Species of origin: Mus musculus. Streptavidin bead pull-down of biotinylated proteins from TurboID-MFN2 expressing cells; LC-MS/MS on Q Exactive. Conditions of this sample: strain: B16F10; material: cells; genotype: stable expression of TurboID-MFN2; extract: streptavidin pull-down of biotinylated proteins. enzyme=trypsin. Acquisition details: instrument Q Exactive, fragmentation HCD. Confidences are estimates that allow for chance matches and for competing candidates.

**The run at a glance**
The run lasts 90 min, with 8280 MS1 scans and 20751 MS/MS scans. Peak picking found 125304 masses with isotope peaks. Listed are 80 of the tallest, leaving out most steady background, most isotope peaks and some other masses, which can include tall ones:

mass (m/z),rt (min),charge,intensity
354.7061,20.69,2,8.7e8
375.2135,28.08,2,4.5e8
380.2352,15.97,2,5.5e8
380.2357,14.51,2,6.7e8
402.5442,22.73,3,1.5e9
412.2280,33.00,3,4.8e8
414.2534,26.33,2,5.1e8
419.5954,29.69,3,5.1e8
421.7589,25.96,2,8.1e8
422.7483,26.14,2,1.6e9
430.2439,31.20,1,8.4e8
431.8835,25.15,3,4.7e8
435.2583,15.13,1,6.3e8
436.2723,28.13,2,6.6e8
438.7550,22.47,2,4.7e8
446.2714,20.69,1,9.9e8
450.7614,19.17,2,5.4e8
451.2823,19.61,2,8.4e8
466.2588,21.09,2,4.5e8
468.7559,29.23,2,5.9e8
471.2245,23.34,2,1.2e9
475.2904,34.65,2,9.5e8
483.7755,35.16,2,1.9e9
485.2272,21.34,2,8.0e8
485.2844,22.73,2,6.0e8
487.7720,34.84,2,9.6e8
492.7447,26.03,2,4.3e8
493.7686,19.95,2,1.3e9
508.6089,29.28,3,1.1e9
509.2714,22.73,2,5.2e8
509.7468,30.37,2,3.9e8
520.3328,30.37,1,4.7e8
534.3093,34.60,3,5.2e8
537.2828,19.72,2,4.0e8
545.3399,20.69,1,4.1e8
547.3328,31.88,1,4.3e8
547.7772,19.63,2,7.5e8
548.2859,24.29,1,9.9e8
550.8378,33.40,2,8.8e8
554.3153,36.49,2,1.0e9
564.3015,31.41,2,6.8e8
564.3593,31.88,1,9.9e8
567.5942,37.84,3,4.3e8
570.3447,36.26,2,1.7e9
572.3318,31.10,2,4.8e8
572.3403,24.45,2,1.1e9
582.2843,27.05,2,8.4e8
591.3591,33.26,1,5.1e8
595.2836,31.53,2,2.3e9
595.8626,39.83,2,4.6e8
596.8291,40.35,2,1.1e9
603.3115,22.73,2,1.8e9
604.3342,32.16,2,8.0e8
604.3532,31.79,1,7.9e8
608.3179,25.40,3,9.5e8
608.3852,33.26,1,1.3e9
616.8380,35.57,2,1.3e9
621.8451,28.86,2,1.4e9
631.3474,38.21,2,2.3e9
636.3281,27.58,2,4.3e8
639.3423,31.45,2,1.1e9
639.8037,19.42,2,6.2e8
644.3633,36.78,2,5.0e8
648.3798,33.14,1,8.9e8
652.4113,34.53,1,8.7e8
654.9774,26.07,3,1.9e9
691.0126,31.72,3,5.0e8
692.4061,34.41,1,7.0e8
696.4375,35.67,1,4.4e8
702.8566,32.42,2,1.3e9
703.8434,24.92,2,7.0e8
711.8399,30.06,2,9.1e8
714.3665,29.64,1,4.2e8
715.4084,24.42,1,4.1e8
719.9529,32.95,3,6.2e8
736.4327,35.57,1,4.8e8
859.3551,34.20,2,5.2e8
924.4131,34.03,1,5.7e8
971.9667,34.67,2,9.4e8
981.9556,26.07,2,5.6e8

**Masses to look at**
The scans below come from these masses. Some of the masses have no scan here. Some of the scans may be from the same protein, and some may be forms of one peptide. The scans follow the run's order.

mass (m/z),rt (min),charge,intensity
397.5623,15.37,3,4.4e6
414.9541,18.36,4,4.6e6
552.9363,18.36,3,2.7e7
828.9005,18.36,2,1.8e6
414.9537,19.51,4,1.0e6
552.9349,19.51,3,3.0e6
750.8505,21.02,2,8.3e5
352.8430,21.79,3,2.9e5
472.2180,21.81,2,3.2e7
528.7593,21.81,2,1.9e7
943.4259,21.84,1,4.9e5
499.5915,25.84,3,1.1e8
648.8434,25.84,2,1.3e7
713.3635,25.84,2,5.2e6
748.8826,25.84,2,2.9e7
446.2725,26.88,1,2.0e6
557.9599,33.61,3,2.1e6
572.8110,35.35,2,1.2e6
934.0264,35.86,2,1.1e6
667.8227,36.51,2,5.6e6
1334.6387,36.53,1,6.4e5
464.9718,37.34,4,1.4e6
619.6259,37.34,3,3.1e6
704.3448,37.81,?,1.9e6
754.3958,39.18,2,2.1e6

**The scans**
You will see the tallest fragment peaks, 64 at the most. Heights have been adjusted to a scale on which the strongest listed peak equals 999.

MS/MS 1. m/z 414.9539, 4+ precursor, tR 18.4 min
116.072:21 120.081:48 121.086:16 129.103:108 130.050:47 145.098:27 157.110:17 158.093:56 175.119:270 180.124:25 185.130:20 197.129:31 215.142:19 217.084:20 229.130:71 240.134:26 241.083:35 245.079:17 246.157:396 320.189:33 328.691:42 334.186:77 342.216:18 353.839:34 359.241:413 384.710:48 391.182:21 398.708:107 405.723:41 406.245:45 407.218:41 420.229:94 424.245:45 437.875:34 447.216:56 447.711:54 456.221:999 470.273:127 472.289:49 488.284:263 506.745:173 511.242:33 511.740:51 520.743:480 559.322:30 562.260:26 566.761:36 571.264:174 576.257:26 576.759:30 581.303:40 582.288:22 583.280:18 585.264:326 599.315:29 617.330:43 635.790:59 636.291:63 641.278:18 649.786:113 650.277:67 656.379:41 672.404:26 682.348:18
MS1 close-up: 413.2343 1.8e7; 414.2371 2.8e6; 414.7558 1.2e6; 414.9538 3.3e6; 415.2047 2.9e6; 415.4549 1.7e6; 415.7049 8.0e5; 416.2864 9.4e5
Assignments:
175.119: y1 +R
246.157: y2 +A
359.241: y3 +L
180.124: y3^2
488.284: y4 +E
617.330: y5 +E
157.110: b2^2 +RR
334.186: b5^2 +QPE
398.708: b6^2 +E
456.221: b7^2 +D
520.743: b8^2 +E
585.264: b9^2 +E
649.786: b10^2 +E
158.093: y1-NH3
229.130: y2-NH3
342.216: y3-NH3
470.273: y4-H2O
599.315: y5-H2O
424.245: b3-NH3
447.216: b7-H2O^2
447.711: b7-NH3^2
511.740: b8-H2O^2
576.257: b9-H2O^2
641.278: b10-NH3^2
185.130: LA internal
217.084: ED-CO internal
245.079: ED internal
576.759: b9-H2O^2 iso1
Hits:
  RRQPEEDEEELAR	99%
From: AP-3 complex subunit delta-1 (Ap3d1, O54774)

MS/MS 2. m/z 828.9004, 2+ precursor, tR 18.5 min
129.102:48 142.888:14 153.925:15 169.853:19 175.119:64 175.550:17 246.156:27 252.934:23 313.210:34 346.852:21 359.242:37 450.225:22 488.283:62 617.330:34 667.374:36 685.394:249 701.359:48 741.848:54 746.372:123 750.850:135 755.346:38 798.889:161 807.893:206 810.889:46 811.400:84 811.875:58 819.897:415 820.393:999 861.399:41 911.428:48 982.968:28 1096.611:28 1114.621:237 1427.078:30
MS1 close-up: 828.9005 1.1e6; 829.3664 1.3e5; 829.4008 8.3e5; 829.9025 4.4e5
The same neutral mass as scan 1, at another charge and at about the same time. Recurring here: that scan's y1, y2, y3, y4 and y5.
Assignments:
175.119: y1 +R
246.156: y2 +A
359.242: y3 +L
488.283: y4 +E
617.330: y5 +E
746.372: y6 +E
861.399: y7 +D
750.850: y12^2
313.210: b2 +RR
667.374: b5 +QPE
911.428: b7 +ED
741.848: b12^2
819.897: precursor-H2O^2
820.393: precursor-NH3^2
Hits:
  RRQPEEDEEELAR	99%
From: AP-3 complex subunit delta-1 (Ap3d1, O54774)

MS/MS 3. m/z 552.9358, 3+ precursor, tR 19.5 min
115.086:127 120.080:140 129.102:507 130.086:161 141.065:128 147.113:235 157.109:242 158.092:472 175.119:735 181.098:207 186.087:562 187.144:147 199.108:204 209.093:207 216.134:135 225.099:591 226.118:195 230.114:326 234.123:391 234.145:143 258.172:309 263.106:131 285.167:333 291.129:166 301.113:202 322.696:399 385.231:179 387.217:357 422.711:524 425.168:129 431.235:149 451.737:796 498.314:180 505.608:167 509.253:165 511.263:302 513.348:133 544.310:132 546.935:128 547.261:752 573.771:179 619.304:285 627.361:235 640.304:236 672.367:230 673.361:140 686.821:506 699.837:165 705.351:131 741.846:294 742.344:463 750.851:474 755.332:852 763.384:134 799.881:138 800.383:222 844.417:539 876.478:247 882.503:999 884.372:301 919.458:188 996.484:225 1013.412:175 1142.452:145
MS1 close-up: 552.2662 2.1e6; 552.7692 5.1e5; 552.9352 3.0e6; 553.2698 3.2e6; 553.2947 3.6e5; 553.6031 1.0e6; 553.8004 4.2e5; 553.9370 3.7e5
Assignments:
175.119: y1 +R
258.172: y4^2 +LAR
322.696: y5^2 +E
387.217: y6^2 +E
451.737: y7^2 +E
509.253: y8^2 +D
573.771: y9^2 +E
686.821: y11^2 +PE
750.851: y12^2 +Q
285.167: b2 +RQ
511.263: b4 +PE
640.304: b5 +E
755.332: b6 +D
884.372: b7 +E
1013.412: b8 +E
1142.452: b9 +E
741.846: b12^2 +LAR
157.109: y1-H2O
158.092: y1-NH3
385.231: y3-NH3
498.314: y4-NH3
627.361: y5-NH3
742.344: y12-NH3^2
546.935: precursor-H2O^3
547.261: precursor-NH3^3
226.118: QP internal
Hits:
  RQPEEDEEELARR	99%
From: AP-3 complex subunit delta-1 (Ap3d1, O54774)

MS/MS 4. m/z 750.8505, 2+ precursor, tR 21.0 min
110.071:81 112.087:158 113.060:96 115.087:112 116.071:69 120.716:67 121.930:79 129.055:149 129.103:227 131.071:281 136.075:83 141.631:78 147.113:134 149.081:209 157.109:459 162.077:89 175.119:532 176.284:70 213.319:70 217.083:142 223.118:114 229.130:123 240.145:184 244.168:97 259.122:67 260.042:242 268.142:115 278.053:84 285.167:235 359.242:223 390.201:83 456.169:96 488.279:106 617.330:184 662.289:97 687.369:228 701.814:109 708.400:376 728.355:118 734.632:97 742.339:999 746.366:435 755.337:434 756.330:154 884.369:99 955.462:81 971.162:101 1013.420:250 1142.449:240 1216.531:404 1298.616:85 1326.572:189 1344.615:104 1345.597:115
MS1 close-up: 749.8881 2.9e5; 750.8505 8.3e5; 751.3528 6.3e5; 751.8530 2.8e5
Relative to scan 3, this peptide measures about 156.10 Da lighter. Recurring here: scan 3's b2, b6, b7, b8, b9 and y1.
Assignments:
175.119: y1 +R
359.242: y3 +LA
488.279: y4 +E
617.330: y5 +E
746.366: y6 +E
1216.531: y10
1344.615: y11 +Q
285.167: b2 +RQ
755.337: b6
884.369: b7 +E
1013.420: b8 +E
1142.449: b9 +E
1326.572: b11 +LA
157.109: y1-H2O
229.130: y2-NH3
728.355: y6-H2O
268.142: b2-NH3
742.339: precursor-NH3^2
112.087: imm(R-NH3)
Hits:
  RQPEEDEEELAR	99%
From: AP-3 complex subunit delta-1 (Ap3d1, O54774)

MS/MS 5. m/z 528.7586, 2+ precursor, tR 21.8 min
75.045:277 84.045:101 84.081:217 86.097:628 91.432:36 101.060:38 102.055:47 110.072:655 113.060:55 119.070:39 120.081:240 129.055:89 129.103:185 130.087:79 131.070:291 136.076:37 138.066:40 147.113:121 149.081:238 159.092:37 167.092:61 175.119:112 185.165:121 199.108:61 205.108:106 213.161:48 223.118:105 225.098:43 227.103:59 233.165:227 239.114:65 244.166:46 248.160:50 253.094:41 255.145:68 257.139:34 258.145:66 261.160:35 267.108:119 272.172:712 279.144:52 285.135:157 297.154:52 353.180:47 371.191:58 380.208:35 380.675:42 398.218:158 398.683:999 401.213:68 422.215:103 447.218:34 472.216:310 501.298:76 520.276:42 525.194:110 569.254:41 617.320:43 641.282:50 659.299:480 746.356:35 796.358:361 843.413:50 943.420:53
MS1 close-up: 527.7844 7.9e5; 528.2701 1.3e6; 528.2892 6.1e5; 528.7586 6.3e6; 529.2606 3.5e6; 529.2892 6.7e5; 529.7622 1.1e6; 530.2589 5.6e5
Assignments:
175.119: y1 +R
272.172: y2 +P
401.213: y3 +E
659.299: y5 +EE
796.358: y6 +H
398.683: y6^2
943.420: y7 +F
472.216: y7^2
261.160: b2 +IF
398.218: b3 +H
255.145: y2-NH3
641.282: y5-H2O
380.208: b3-H2O
233.165: a2
199.108: EP-CO internal
227.103: EP internal
239.114: HE-CO internal
257.139: FH-CO internal
267.108: HE internal
285.135: FH internal
525.194: HEEE internal
84.045: imm(E-H2O)
86.097: imm(L/I)
102.055: imm(E)
110.072: imm(H)
120.081: imm(F)
Hits:
  IFHEEEPR	99%
From: AP-3 complex subunit delta-1 (Ap3d1, O54774)

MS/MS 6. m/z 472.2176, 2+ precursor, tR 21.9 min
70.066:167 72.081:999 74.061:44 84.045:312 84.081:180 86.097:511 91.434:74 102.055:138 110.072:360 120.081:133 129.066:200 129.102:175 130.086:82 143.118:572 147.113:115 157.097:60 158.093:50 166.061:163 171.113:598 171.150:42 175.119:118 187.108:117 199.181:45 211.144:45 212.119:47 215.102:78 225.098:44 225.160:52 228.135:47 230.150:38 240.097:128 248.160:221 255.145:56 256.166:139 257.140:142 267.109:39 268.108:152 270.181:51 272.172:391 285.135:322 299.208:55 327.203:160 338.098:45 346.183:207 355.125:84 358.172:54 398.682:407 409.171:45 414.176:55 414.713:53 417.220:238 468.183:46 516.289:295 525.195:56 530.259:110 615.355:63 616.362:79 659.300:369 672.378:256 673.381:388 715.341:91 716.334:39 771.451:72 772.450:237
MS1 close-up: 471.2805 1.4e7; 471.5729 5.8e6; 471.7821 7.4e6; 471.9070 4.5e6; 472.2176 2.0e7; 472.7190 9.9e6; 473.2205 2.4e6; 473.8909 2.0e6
Compared with scan 5, this peptide measures about 113.08 Da lighter. The two peak together, so the shorter may have broken off the longer in the ion source. The peaks in common include scan 5's y1, y2, y5 and y6^2. Moved by the same mass: scan 5's b3 to 285.135 (b2 here).
Assignments:
175.119: y1 +R
272.172: y2 +P
530.259: y4 +EE
659.300: y5 +E
398.682: y6^2 +H
285.135: b2 +FH
414.176: b3 +E
158.093: y1-NH3
255.145: y2-NH3
257.140: a2
525.195: HEEE internal
70.066: imm(P)
84.045: imm(E-H2O)
102.055: imm(E)
110.072: imm(H)
120.081: imm(F)
Hits:
  FHEEEPR	98%
From: AP-3 complex subunit delta-1 (Ap3d1, O54774)

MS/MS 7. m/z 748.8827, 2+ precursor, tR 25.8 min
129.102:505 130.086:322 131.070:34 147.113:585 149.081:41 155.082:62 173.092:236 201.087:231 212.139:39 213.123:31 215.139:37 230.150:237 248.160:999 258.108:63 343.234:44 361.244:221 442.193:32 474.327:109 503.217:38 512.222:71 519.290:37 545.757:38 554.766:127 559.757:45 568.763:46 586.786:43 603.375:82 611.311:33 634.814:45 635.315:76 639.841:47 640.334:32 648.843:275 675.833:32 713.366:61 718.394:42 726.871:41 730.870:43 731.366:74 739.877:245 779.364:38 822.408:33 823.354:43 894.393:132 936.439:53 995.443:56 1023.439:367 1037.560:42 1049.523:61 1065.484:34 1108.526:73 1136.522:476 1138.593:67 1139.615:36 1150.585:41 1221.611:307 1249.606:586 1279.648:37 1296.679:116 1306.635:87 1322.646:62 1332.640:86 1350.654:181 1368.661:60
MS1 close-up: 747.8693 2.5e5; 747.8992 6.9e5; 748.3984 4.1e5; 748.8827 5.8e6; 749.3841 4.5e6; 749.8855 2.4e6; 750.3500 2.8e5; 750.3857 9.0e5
Assignments:
147.113: y1 +K
248.160: y2 +T
361.244: y3 +L
474.327: y4 +L
603.375: y5 +E
718.394: y6 +D
1037.560: y8 +YR
519.290: y8^2
1296.679: y11 +GTT
648.843: y11^2
713.366: y12^2 +E
201.087: b2 +AE
258.108: b3 +G
779.364: b7
894.393: b8 +D
1023.439: b9 +E
512.222: b9^2
1136.522: b10 +L
568.763: b10^2
1249.606: b11 +L
1350.654: b12 +T
675.833: b12^2
129.102: y1-H2O
130.086: y1-NH3
230.150: y2-H2O
343.234: y3-H2O
1279.648: y11-NH3
639.841: y11-H2O^2
640.334: y11-NH3^2
442.193: b5-H2O
503.217: b9-H2O^2
559.757: b10-H2O^2
1332.640: b12-H2O
173.092: a2
995.443: a9
1108.526: a10
1221.611: a11
739.877: precursor-H2O^2
215.139: LT internal
Hits:
  AEGTTYRDELLTK	99%
From: AP-3 complex subunit delta-1 (Ap3d1, O54774)

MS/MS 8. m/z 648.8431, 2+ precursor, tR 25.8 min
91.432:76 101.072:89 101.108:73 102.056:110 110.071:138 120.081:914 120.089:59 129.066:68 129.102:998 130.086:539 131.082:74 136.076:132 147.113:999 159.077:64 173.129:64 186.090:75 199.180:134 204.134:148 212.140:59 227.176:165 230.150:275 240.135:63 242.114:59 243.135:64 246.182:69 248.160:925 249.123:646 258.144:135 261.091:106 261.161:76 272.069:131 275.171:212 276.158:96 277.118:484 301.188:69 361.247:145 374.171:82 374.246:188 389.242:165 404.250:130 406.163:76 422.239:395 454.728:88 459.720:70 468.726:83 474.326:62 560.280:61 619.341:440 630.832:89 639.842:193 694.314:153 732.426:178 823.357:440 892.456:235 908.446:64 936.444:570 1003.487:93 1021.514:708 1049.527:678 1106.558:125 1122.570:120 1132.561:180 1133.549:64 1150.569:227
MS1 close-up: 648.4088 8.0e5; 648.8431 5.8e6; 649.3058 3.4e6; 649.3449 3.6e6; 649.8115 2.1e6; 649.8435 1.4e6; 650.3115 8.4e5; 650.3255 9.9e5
Against scan 7, this peptide measures about 200.08 Da lighter. The two peak together, so the shorter may have broken off the longer in the ion source. The peaks in common include scan 7's y1, y2, y3 and y4. Moved by the same mass, divided by the ion's charge: that scan's b8 to 694.314 (b6 here), b9 to 823.357 (b7 here), b10 to 936.444 (b8 here), b10^2 to 468.726 (b8^2 here), b11 to 1049.527 (b9 here).
Assignments:
147.113: y1 +K
248.160: y2 +T
361.247: y3 +L
474.326: y4 +L
159.077: b2 +GT
694.314: b6
823.357: b7 +E
936.444: b8 +L
468.726: b8^2
1049.527: b9 +L
1150.569: b10 +T
129.102: y1-H2O
130.086: y1-NH3
230.150: y2-H2O
242.114: b3-H2O
459.720: b8-H2O^2
1132.561: b10-H2O
1133.549: b10-NH3
131.082: a2
908.446: a8
639.842: precursor-H2O^2
199.180: LL-CO internal
227.176: LL internal
243.135: EL internal
101.108: imm(K)
102.056: imm(E)
136.076: imm(Y)
Hits:
  GTTYRDELLTK	99%
From: AP-3 complex subunit delta-1 (Ap3d1, O54774)

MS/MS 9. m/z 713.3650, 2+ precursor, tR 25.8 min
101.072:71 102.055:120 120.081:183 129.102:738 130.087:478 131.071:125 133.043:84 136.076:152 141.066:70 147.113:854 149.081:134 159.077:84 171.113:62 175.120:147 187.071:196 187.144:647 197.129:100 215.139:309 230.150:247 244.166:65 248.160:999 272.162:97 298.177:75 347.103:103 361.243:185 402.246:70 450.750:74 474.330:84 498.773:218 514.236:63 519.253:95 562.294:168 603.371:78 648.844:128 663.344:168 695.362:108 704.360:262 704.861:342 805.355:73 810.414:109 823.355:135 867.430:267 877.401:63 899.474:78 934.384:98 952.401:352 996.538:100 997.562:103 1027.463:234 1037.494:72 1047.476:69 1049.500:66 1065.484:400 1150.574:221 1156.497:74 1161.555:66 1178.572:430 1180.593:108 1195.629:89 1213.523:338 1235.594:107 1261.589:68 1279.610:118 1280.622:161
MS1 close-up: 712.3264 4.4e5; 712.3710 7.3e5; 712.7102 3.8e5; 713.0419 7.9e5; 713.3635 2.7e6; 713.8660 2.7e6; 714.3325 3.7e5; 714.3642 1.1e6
Compared with scan 7, this peptide measures about 71.04 Da lighter. The two peak together, so the shorter may have broken off the longer in the ion source. Shared peaks include that scan's y1, y2, y3, y4, y5 and y11^2. Shifted by that mass: scan 7's b3 to 187.071 (b2 here), b8 to 823.355 (b7 here), b9 to 952.401 (b8 here), b10 to 1065.484 (b9 here), b11 to 1178.572 (b10 here).
Assignments:
147.113: y1 +K
248.160: y2 +T
361.243: y3 +L
474.330: y4 +L
603.371: y5 +E
648.844: y11^2
187.071: b2 +EG
823.355: b7
952.401: b8 +E
1065.484: b9 +L
1178.572: b10 +L
1279.610: b11 +T
129.102: y1-H2O
130.087: y1-NH3
230.150: y2-H2O
805.355: b7-H2O
934.384: b8-H2O
1047.476: b9-H2O
102.055: a1
159.077: a2
1037.494: a9
1150.574: a10
704.360: precursor-H2O^2
187.144: LT-CO internal
197.129: LT-H2O internal
215.139: LT internal
136.076: imm(Y)
704.861: precursor-H2O^2 iso1
1280.622: b11 iso1
Hits:
  EGTTYRDELLTK	95%
  EGTTRYDELLTK	5%
The peaks leave doubt about the order of one residue pair.
From: AP-3 complex subunit delta-1 (Ap3d1, O54774)

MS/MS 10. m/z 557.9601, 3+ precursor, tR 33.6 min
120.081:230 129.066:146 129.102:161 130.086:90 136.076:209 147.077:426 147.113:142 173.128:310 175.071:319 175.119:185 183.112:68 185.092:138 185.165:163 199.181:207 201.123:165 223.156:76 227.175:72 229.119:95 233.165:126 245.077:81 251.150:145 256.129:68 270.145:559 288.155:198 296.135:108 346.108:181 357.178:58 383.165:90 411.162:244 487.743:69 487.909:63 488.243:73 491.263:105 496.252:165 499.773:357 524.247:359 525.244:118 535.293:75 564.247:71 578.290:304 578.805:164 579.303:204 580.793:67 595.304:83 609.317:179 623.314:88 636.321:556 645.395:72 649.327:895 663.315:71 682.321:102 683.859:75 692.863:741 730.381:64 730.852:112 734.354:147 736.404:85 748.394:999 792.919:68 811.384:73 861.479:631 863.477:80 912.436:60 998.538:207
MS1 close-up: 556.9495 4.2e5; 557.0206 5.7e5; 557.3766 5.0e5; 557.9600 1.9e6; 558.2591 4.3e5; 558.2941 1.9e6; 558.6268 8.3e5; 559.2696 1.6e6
Assignments:
175.119: y1 +R
491.263: y4 +STQ
578.290: y5 +S
649.327: y6 +A
748.394: y7 +V
861.479: y8 +L
998.538: y9 +H
499.773: y9^2
535.293: y10^2 +A
578.805: y11^2 +S
636.321: y12^2 +D
692.863: y13^2 +L
792.919: y15^2 +SL
175.071: b2 +SS
288.155: b3 +L
730.381: y7-H2O
683.859: y13-H2O^2
270.145: b3-H2O
147.077: a2
173.128: SL-CO internal
183.112: SL-H2O internal
199.181: LL-CO internal
201.123: SL internal
223.156: HL-CO internal
227.175: LL internal
229.119: LD internal
251.150: HL internal
296.135: SAH internal
411.162: DSAH internal
579.303: y11^2 iso1
Hits:
  SSLLDSAHLVASSTQR	99%
From: AP-3 complex subunit delta-1 (Ap3d1, O54774)

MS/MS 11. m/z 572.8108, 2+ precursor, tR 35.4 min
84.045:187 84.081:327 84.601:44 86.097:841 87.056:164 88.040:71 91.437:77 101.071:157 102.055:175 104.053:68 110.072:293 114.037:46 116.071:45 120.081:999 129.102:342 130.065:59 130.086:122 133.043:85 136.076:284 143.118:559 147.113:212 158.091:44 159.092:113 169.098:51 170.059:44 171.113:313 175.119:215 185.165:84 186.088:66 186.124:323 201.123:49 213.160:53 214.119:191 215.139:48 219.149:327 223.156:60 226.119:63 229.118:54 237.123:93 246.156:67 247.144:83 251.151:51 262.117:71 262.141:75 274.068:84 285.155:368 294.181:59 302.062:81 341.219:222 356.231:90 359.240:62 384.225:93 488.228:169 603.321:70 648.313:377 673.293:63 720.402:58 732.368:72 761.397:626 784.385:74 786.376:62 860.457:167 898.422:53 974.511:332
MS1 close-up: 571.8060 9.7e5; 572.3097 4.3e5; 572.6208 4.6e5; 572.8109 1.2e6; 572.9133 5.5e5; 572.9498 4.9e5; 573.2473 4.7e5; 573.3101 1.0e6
Assignments:
175.119: y1 +R
246.156: y2 +A
359.240: y3 +L
648.313: y5 +C(cam)E
761.397: y6 +I
974.511: y8 +NV
171.113: b2 +AV
285.155: b3 +N
384.225: b4 +V
786.376: b7 +IC(cam)E
158.091: y1-NH3
143.118: a2
356.231: a4
84.045: imm(E-H2O)
86.097: imm(L/I)
87.056: imm(N)
102.055: imm(E)
133.043: imm(C(cam))
Hits:
  AVNVIC(cam)ELAR	99%
From: AP-3 complex subunit delta-1 (Ap3d1, O54774)

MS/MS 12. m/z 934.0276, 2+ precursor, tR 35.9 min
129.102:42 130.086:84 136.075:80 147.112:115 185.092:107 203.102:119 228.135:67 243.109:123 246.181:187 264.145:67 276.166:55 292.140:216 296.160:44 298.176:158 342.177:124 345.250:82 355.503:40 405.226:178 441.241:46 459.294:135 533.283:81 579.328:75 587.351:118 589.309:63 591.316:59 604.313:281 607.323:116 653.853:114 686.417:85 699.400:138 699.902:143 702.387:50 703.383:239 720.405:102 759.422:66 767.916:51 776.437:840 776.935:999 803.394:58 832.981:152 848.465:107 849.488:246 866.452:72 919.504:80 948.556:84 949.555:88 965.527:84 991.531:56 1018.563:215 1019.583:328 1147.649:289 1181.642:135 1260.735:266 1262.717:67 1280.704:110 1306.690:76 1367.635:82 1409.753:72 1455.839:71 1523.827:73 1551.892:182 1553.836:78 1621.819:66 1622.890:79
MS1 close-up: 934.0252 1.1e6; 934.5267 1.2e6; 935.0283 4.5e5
Assignments:
147.112: y1 +K
246.181: y2 +V
345.250: y3 +V
459.294: y4 +N
587.351: y5 +Q
686.417: y6 +V
849.488: y7 +Y
948.556: y8 +V
1019.583: y9 +A
1147.649: y10 +Q
1260.735: y11 +I
699.400: y12^2 +H
1551.892: y14 +PG
776.437: y14^2
832.981: y15^2 +L
203.102: b2 +TT
607.323: b6
720.405: b7 +I
848.465: b8 +Q
919.504: b9 +A
1018.563: b10 +V
1181.642: b11 +Y
591.316: b11^2
1280.704: b12 +V
129.102: y1-H2O
130.086: y1-NH3
767.916: y14-NH3^2
185.092: b2-H2O
298.176: b3-H2O
589.309: b6-H2O
702.387: b7-H2O
579.328: a6
228.135: VQ internal
243.109: QN internal
292.140: PGH internal
342.177: VQN internal
405.226: LPGH internal
533.283: PGHIQ internal
136.075: imm(Y)
699.902: y12^2 iso1
776.935: y14^2 iso1
949.555: y8 iso1
Hits:
  TTLPGHIQAVYVQNVVK	99%
From: AP-3 complex subunit delta-1 (Ap3d1, O54774)

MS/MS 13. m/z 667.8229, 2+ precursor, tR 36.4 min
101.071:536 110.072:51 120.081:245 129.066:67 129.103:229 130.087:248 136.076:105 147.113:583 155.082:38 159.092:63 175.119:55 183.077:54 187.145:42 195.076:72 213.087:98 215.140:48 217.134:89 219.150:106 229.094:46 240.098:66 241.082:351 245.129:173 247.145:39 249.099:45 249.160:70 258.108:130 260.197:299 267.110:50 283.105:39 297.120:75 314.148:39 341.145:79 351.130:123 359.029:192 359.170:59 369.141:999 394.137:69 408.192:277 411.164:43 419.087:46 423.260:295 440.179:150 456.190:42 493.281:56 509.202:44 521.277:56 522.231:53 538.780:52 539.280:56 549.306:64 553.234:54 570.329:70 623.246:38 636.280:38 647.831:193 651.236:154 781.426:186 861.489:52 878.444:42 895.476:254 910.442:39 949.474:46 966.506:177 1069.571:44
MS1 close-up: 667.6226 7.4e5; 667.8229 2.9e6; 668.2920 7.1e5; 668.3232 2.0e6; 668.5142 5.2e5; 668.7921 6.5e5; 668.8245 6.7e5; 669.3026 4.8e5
Assignments:
147.113: y1 +K
260.197: y2 +I
423.260: y3 +Y
570.329: y4 +F
781.426: y6 +NP
895.476: y7 +N
966.506: y8 +A
241.082: b2 +(pyro)-QE
369.141: b3 +Q
440.179: b4 +A
129.103: y1-H2O
130.087: y1-NH3
878.444: y7-NH3
949.474: y8-NH3
351.130: b3-H2O
651.236: b6-NH3
213.087: a2
341.145: a3
217.134: PF-CO internal
229.094: NN internal
240.098: EQ-H2O internal
245.129: PF internal
258.108: EQ internal
314.148: QAN internal
359.170: NPF internal
408.192: PFY internal
521.277: PFYI internal
522.231: NPFY internal
101.071: imm(Q)
120.081: imm(F)
136.076: imm(Y)
Hits:
  (pyro)-QEQANNPFYIK	99%
From: AP-3 complex subunit delta-1 (Ap3d1, O54774)

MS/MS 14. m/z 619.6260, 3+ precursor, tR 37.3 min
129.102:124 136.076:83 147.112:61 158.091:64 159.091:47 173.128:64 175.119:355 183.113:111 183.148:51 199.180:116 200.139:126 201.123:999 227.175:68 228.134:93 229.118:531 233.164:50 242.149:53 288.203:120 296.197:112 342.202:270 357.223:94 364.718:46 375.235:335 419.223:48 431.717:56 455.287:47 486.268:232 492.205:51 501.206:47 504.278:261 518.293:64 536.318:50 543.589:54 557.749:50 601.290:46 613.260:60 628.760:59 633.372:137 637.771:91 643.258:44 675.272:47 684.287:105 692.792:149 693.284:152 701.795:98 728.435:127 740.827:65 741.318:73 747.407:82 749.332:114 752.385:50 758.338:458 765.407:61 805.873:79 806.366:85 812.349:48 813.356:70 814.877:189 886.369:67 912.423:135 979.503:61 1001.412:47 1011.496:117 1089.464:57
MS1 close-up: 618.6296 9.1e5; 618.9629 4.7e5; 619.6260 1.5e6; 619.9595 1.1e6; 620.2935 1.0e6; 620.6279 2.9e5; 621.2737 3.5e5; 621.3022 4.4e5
Assignments:
175.119: y1 +R
288.203: y2 +I
375.235: y3 +S
504.278: y4 +E
431.717: y7^2 +DKD
1001.412: y8 +D(al)
501.206: y8^2
557.749: y9^2 +L
637.771: y10^2 +C(cam)
701.795: y11^2 +Q
758.338: y12^2 +L
814.877: y13^2 +I
543.589: y13^3
229.118: b2 +DL
342.202: b3 +I
455.287: b4 +L
158.091: y1-NH3
357.223: y3-H2O
486.268: y4-H2O
601.290: y5-H2O
492.205: y8-H2O^2
628.760: y10-H2O^2
692.792: y11-H2O^2
693.284: y11-NH3^2
749.332: y12-H2O^2
805.873: y13-H2O^2
806.366: y13-NH3^2
201.123: a2
199.180: LI-CO internal
227.175: LI internal
242.149: LQ internal
Hits:
  DLILQC(cam)LDDKDESIR and an aluminium ion in place of three protons (+23.958 Da), position not fixed by the fragments	90%
From: AP-3 complex subunit delta-1 (Ap3d1, O54774)

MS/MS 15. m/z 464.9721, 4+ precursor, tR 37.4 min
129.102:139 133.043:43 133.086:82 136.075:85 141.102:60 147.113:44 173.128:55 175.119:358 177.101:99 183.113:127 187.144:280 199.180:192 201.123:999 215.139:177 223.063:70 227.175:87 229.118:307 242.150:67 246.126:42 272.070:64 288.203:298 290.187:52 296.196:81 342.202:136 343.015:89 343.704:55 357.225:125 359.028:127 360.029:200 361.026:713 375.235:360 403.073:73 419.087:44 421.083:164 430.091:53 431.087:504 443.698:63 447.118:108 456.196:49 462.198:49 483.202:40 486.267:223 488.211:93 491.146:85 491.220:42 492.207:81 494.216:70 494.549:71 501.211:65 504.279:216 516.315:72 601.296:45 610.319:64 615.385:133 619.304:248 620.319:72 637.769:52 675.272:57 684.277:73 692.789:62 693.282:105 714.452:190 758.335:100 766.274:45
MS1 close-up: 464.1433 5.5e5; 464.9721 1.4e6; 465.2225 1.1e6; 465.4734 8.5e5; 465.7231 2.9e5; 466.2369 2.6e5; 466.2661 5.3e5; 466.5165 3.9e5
The same neutral mass as scan 14, in a different charge state and at about the same time. A modification may sit on another residue here, which would move the fragments between the two sites. Recurring here: scan 14's b3, y1, y2, y3, y4, y8^2, y10^2 and y12^2.
Assignments:
175.119: y1 +R
288.203: y2 +I
375.235: y3 +S
504.279: y4 +E
619.304: y5 +D
443.698: y7^2 +D(al)K
501.211: y8^2 +D
637.769: y10^2 +C(cam)L
758.335: y12^2 +LQ
229.118: b2 +DL
342.202: b3 +I
357.225: y3-H2O
486.267: y4-H2O
601.296: y5-H2O
492.207: y8-H2O^2
692.789: y11-H2O^2
693.282: y11-NH3^2
201.123: a2
199.180: LI-CO internal
227.175: LI internal
242.150: LQ internal
133.043: imm(C(cam))
Hits:
  DLILQC(cam)LDDKDESIR plus an aluminium ion in place of three protons (+23.958 Da), site not determined	90%
From: AP-3 complex subunit delta-1 (Ap3d1, O54774)

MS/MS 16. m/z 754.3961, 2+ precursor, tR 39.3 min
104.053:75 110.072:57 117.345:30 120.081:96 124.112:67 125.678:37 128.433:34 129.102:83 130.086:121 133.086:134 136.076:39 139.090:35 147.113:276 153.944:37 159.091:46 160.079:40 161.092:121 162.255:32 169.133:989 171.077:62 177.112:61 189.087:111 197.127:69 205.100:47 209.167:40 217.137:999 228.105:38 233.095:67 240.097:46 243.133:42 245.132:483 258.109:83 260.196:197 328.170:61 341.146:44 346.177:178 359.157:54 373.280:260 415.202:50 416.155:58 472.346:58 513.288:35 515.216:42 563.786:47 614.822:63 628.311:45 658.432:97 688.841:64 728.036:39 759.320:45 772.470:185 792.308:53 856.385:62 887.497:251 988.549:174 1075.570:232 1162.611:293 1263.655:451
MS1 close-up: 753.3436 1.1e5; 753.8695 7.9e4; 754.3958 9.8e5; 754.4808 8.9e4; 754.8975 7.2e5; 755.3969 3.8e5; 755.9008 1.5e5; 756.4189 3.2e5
Assignments:
147.113: y1 +K
260.196: y2 +I
373.280: y3 +L
472.346: y4 +V
658.432: y5 +W
772.470: y6 +N
887.497: y7 +N(deam)
988.549: y8 +T
1075.570: y9 +S
1162.611: y10 +S
1263.655: y11 +T
245.132: b2 +LM
346.177: b3 +T
129.102: y1-H2O
130.086: y1-NH3
688.841: y12-H2O^2
328.170: b3-H2O
415.202: b4-H2O
217.137: a2
161.092: TS-CO internal
171.077: TS-H2O internal
189.087: TS internal
205.100: MT-CO internal
233.095: MT internal
416.155: N(deam)NW internal
104.053: imm(M)
159.091: imm(W)
Hits:
  LMTSSTN(deam)NWVLIK	98%
From: AP-3 complex subunit delta-1 (Ap3d1, O54774)

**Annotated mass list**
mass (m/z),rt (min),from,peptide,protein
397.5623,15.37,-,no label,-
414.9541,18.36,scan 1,RRQPEEDEEELAR,Ap3d1
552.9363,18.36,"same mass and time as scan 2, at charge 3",RRQPEEDEEELAR,Ap3d1
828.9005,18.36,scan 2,RRQPEEDEEELAR,Ap3d1
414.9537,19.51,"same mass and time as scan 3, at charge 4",RQPEEDEEELARR,Ap3d1
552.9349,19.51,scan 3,RQPEEDEEELARR,Ap3d1
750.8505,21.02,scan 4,RQPEEDEEELAR,Ap3d1
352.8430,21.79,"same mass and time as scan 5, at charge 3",IFHEEEPR,Ap3d1
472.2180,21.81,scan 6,FHEEEPR,Ap3d1
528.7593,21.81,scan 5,IFHEEEPR,Ap3d1
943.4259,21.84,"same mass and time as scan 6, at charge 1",FHEEEPR,Ap3d1
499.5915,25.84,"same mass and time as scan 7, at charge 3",AEGTTYRDELLTK,Ap3d1
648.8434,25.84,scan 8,GTTYRDELLTK,Ap3d1
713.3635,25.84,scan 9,EGTTYRDELLTK,Ap3d1
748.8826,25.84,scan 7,AEGTTYRDELLTK,Ap3d1
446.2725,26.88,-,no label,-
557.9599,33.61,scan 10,SSLLDSAHLVASSTQR,Ap3d1
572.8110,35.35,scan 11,AVNVIC(cam)ELAR,Ap3d1
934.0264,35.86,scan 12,TTLPGHIQAVYVQNVVK,Ap3d1
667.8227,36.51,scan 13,(pyro)-QEQANNPFYIK,Ap3d1
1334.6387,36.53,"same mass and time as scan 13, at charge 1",(pyro)-QEQANNPFYIK,Ap3d1
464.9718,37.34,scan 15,DLILQC(cam)LDDKDESIR with an aluminium ion in place of three protons (+23.958 Da) (unlocalised),Ap3d1
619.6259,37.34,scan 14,DLILQC(cam)LDDKDESIR + an aluminium ion in place of three protons (+23.958 Da) (site open),Ap3d1
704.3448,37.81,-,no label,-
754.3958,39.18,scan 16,LMTSSTN(deam)NWVLIK,Ap3d1

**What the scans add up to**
- Scans 1, 2, 3, 4, 5, 6, 7, 8, 9, 10, 11, 12, 13, 14, 15 and 16: 14 peptides of AP-3 complex subunit delta-1 (Ap3d1, O54774). These scans cover residues 203-212, 228-240, 343-357, 387-399, 460-475, 512-528, 644-651, 655-668 and 674-684 of its 1199 residues.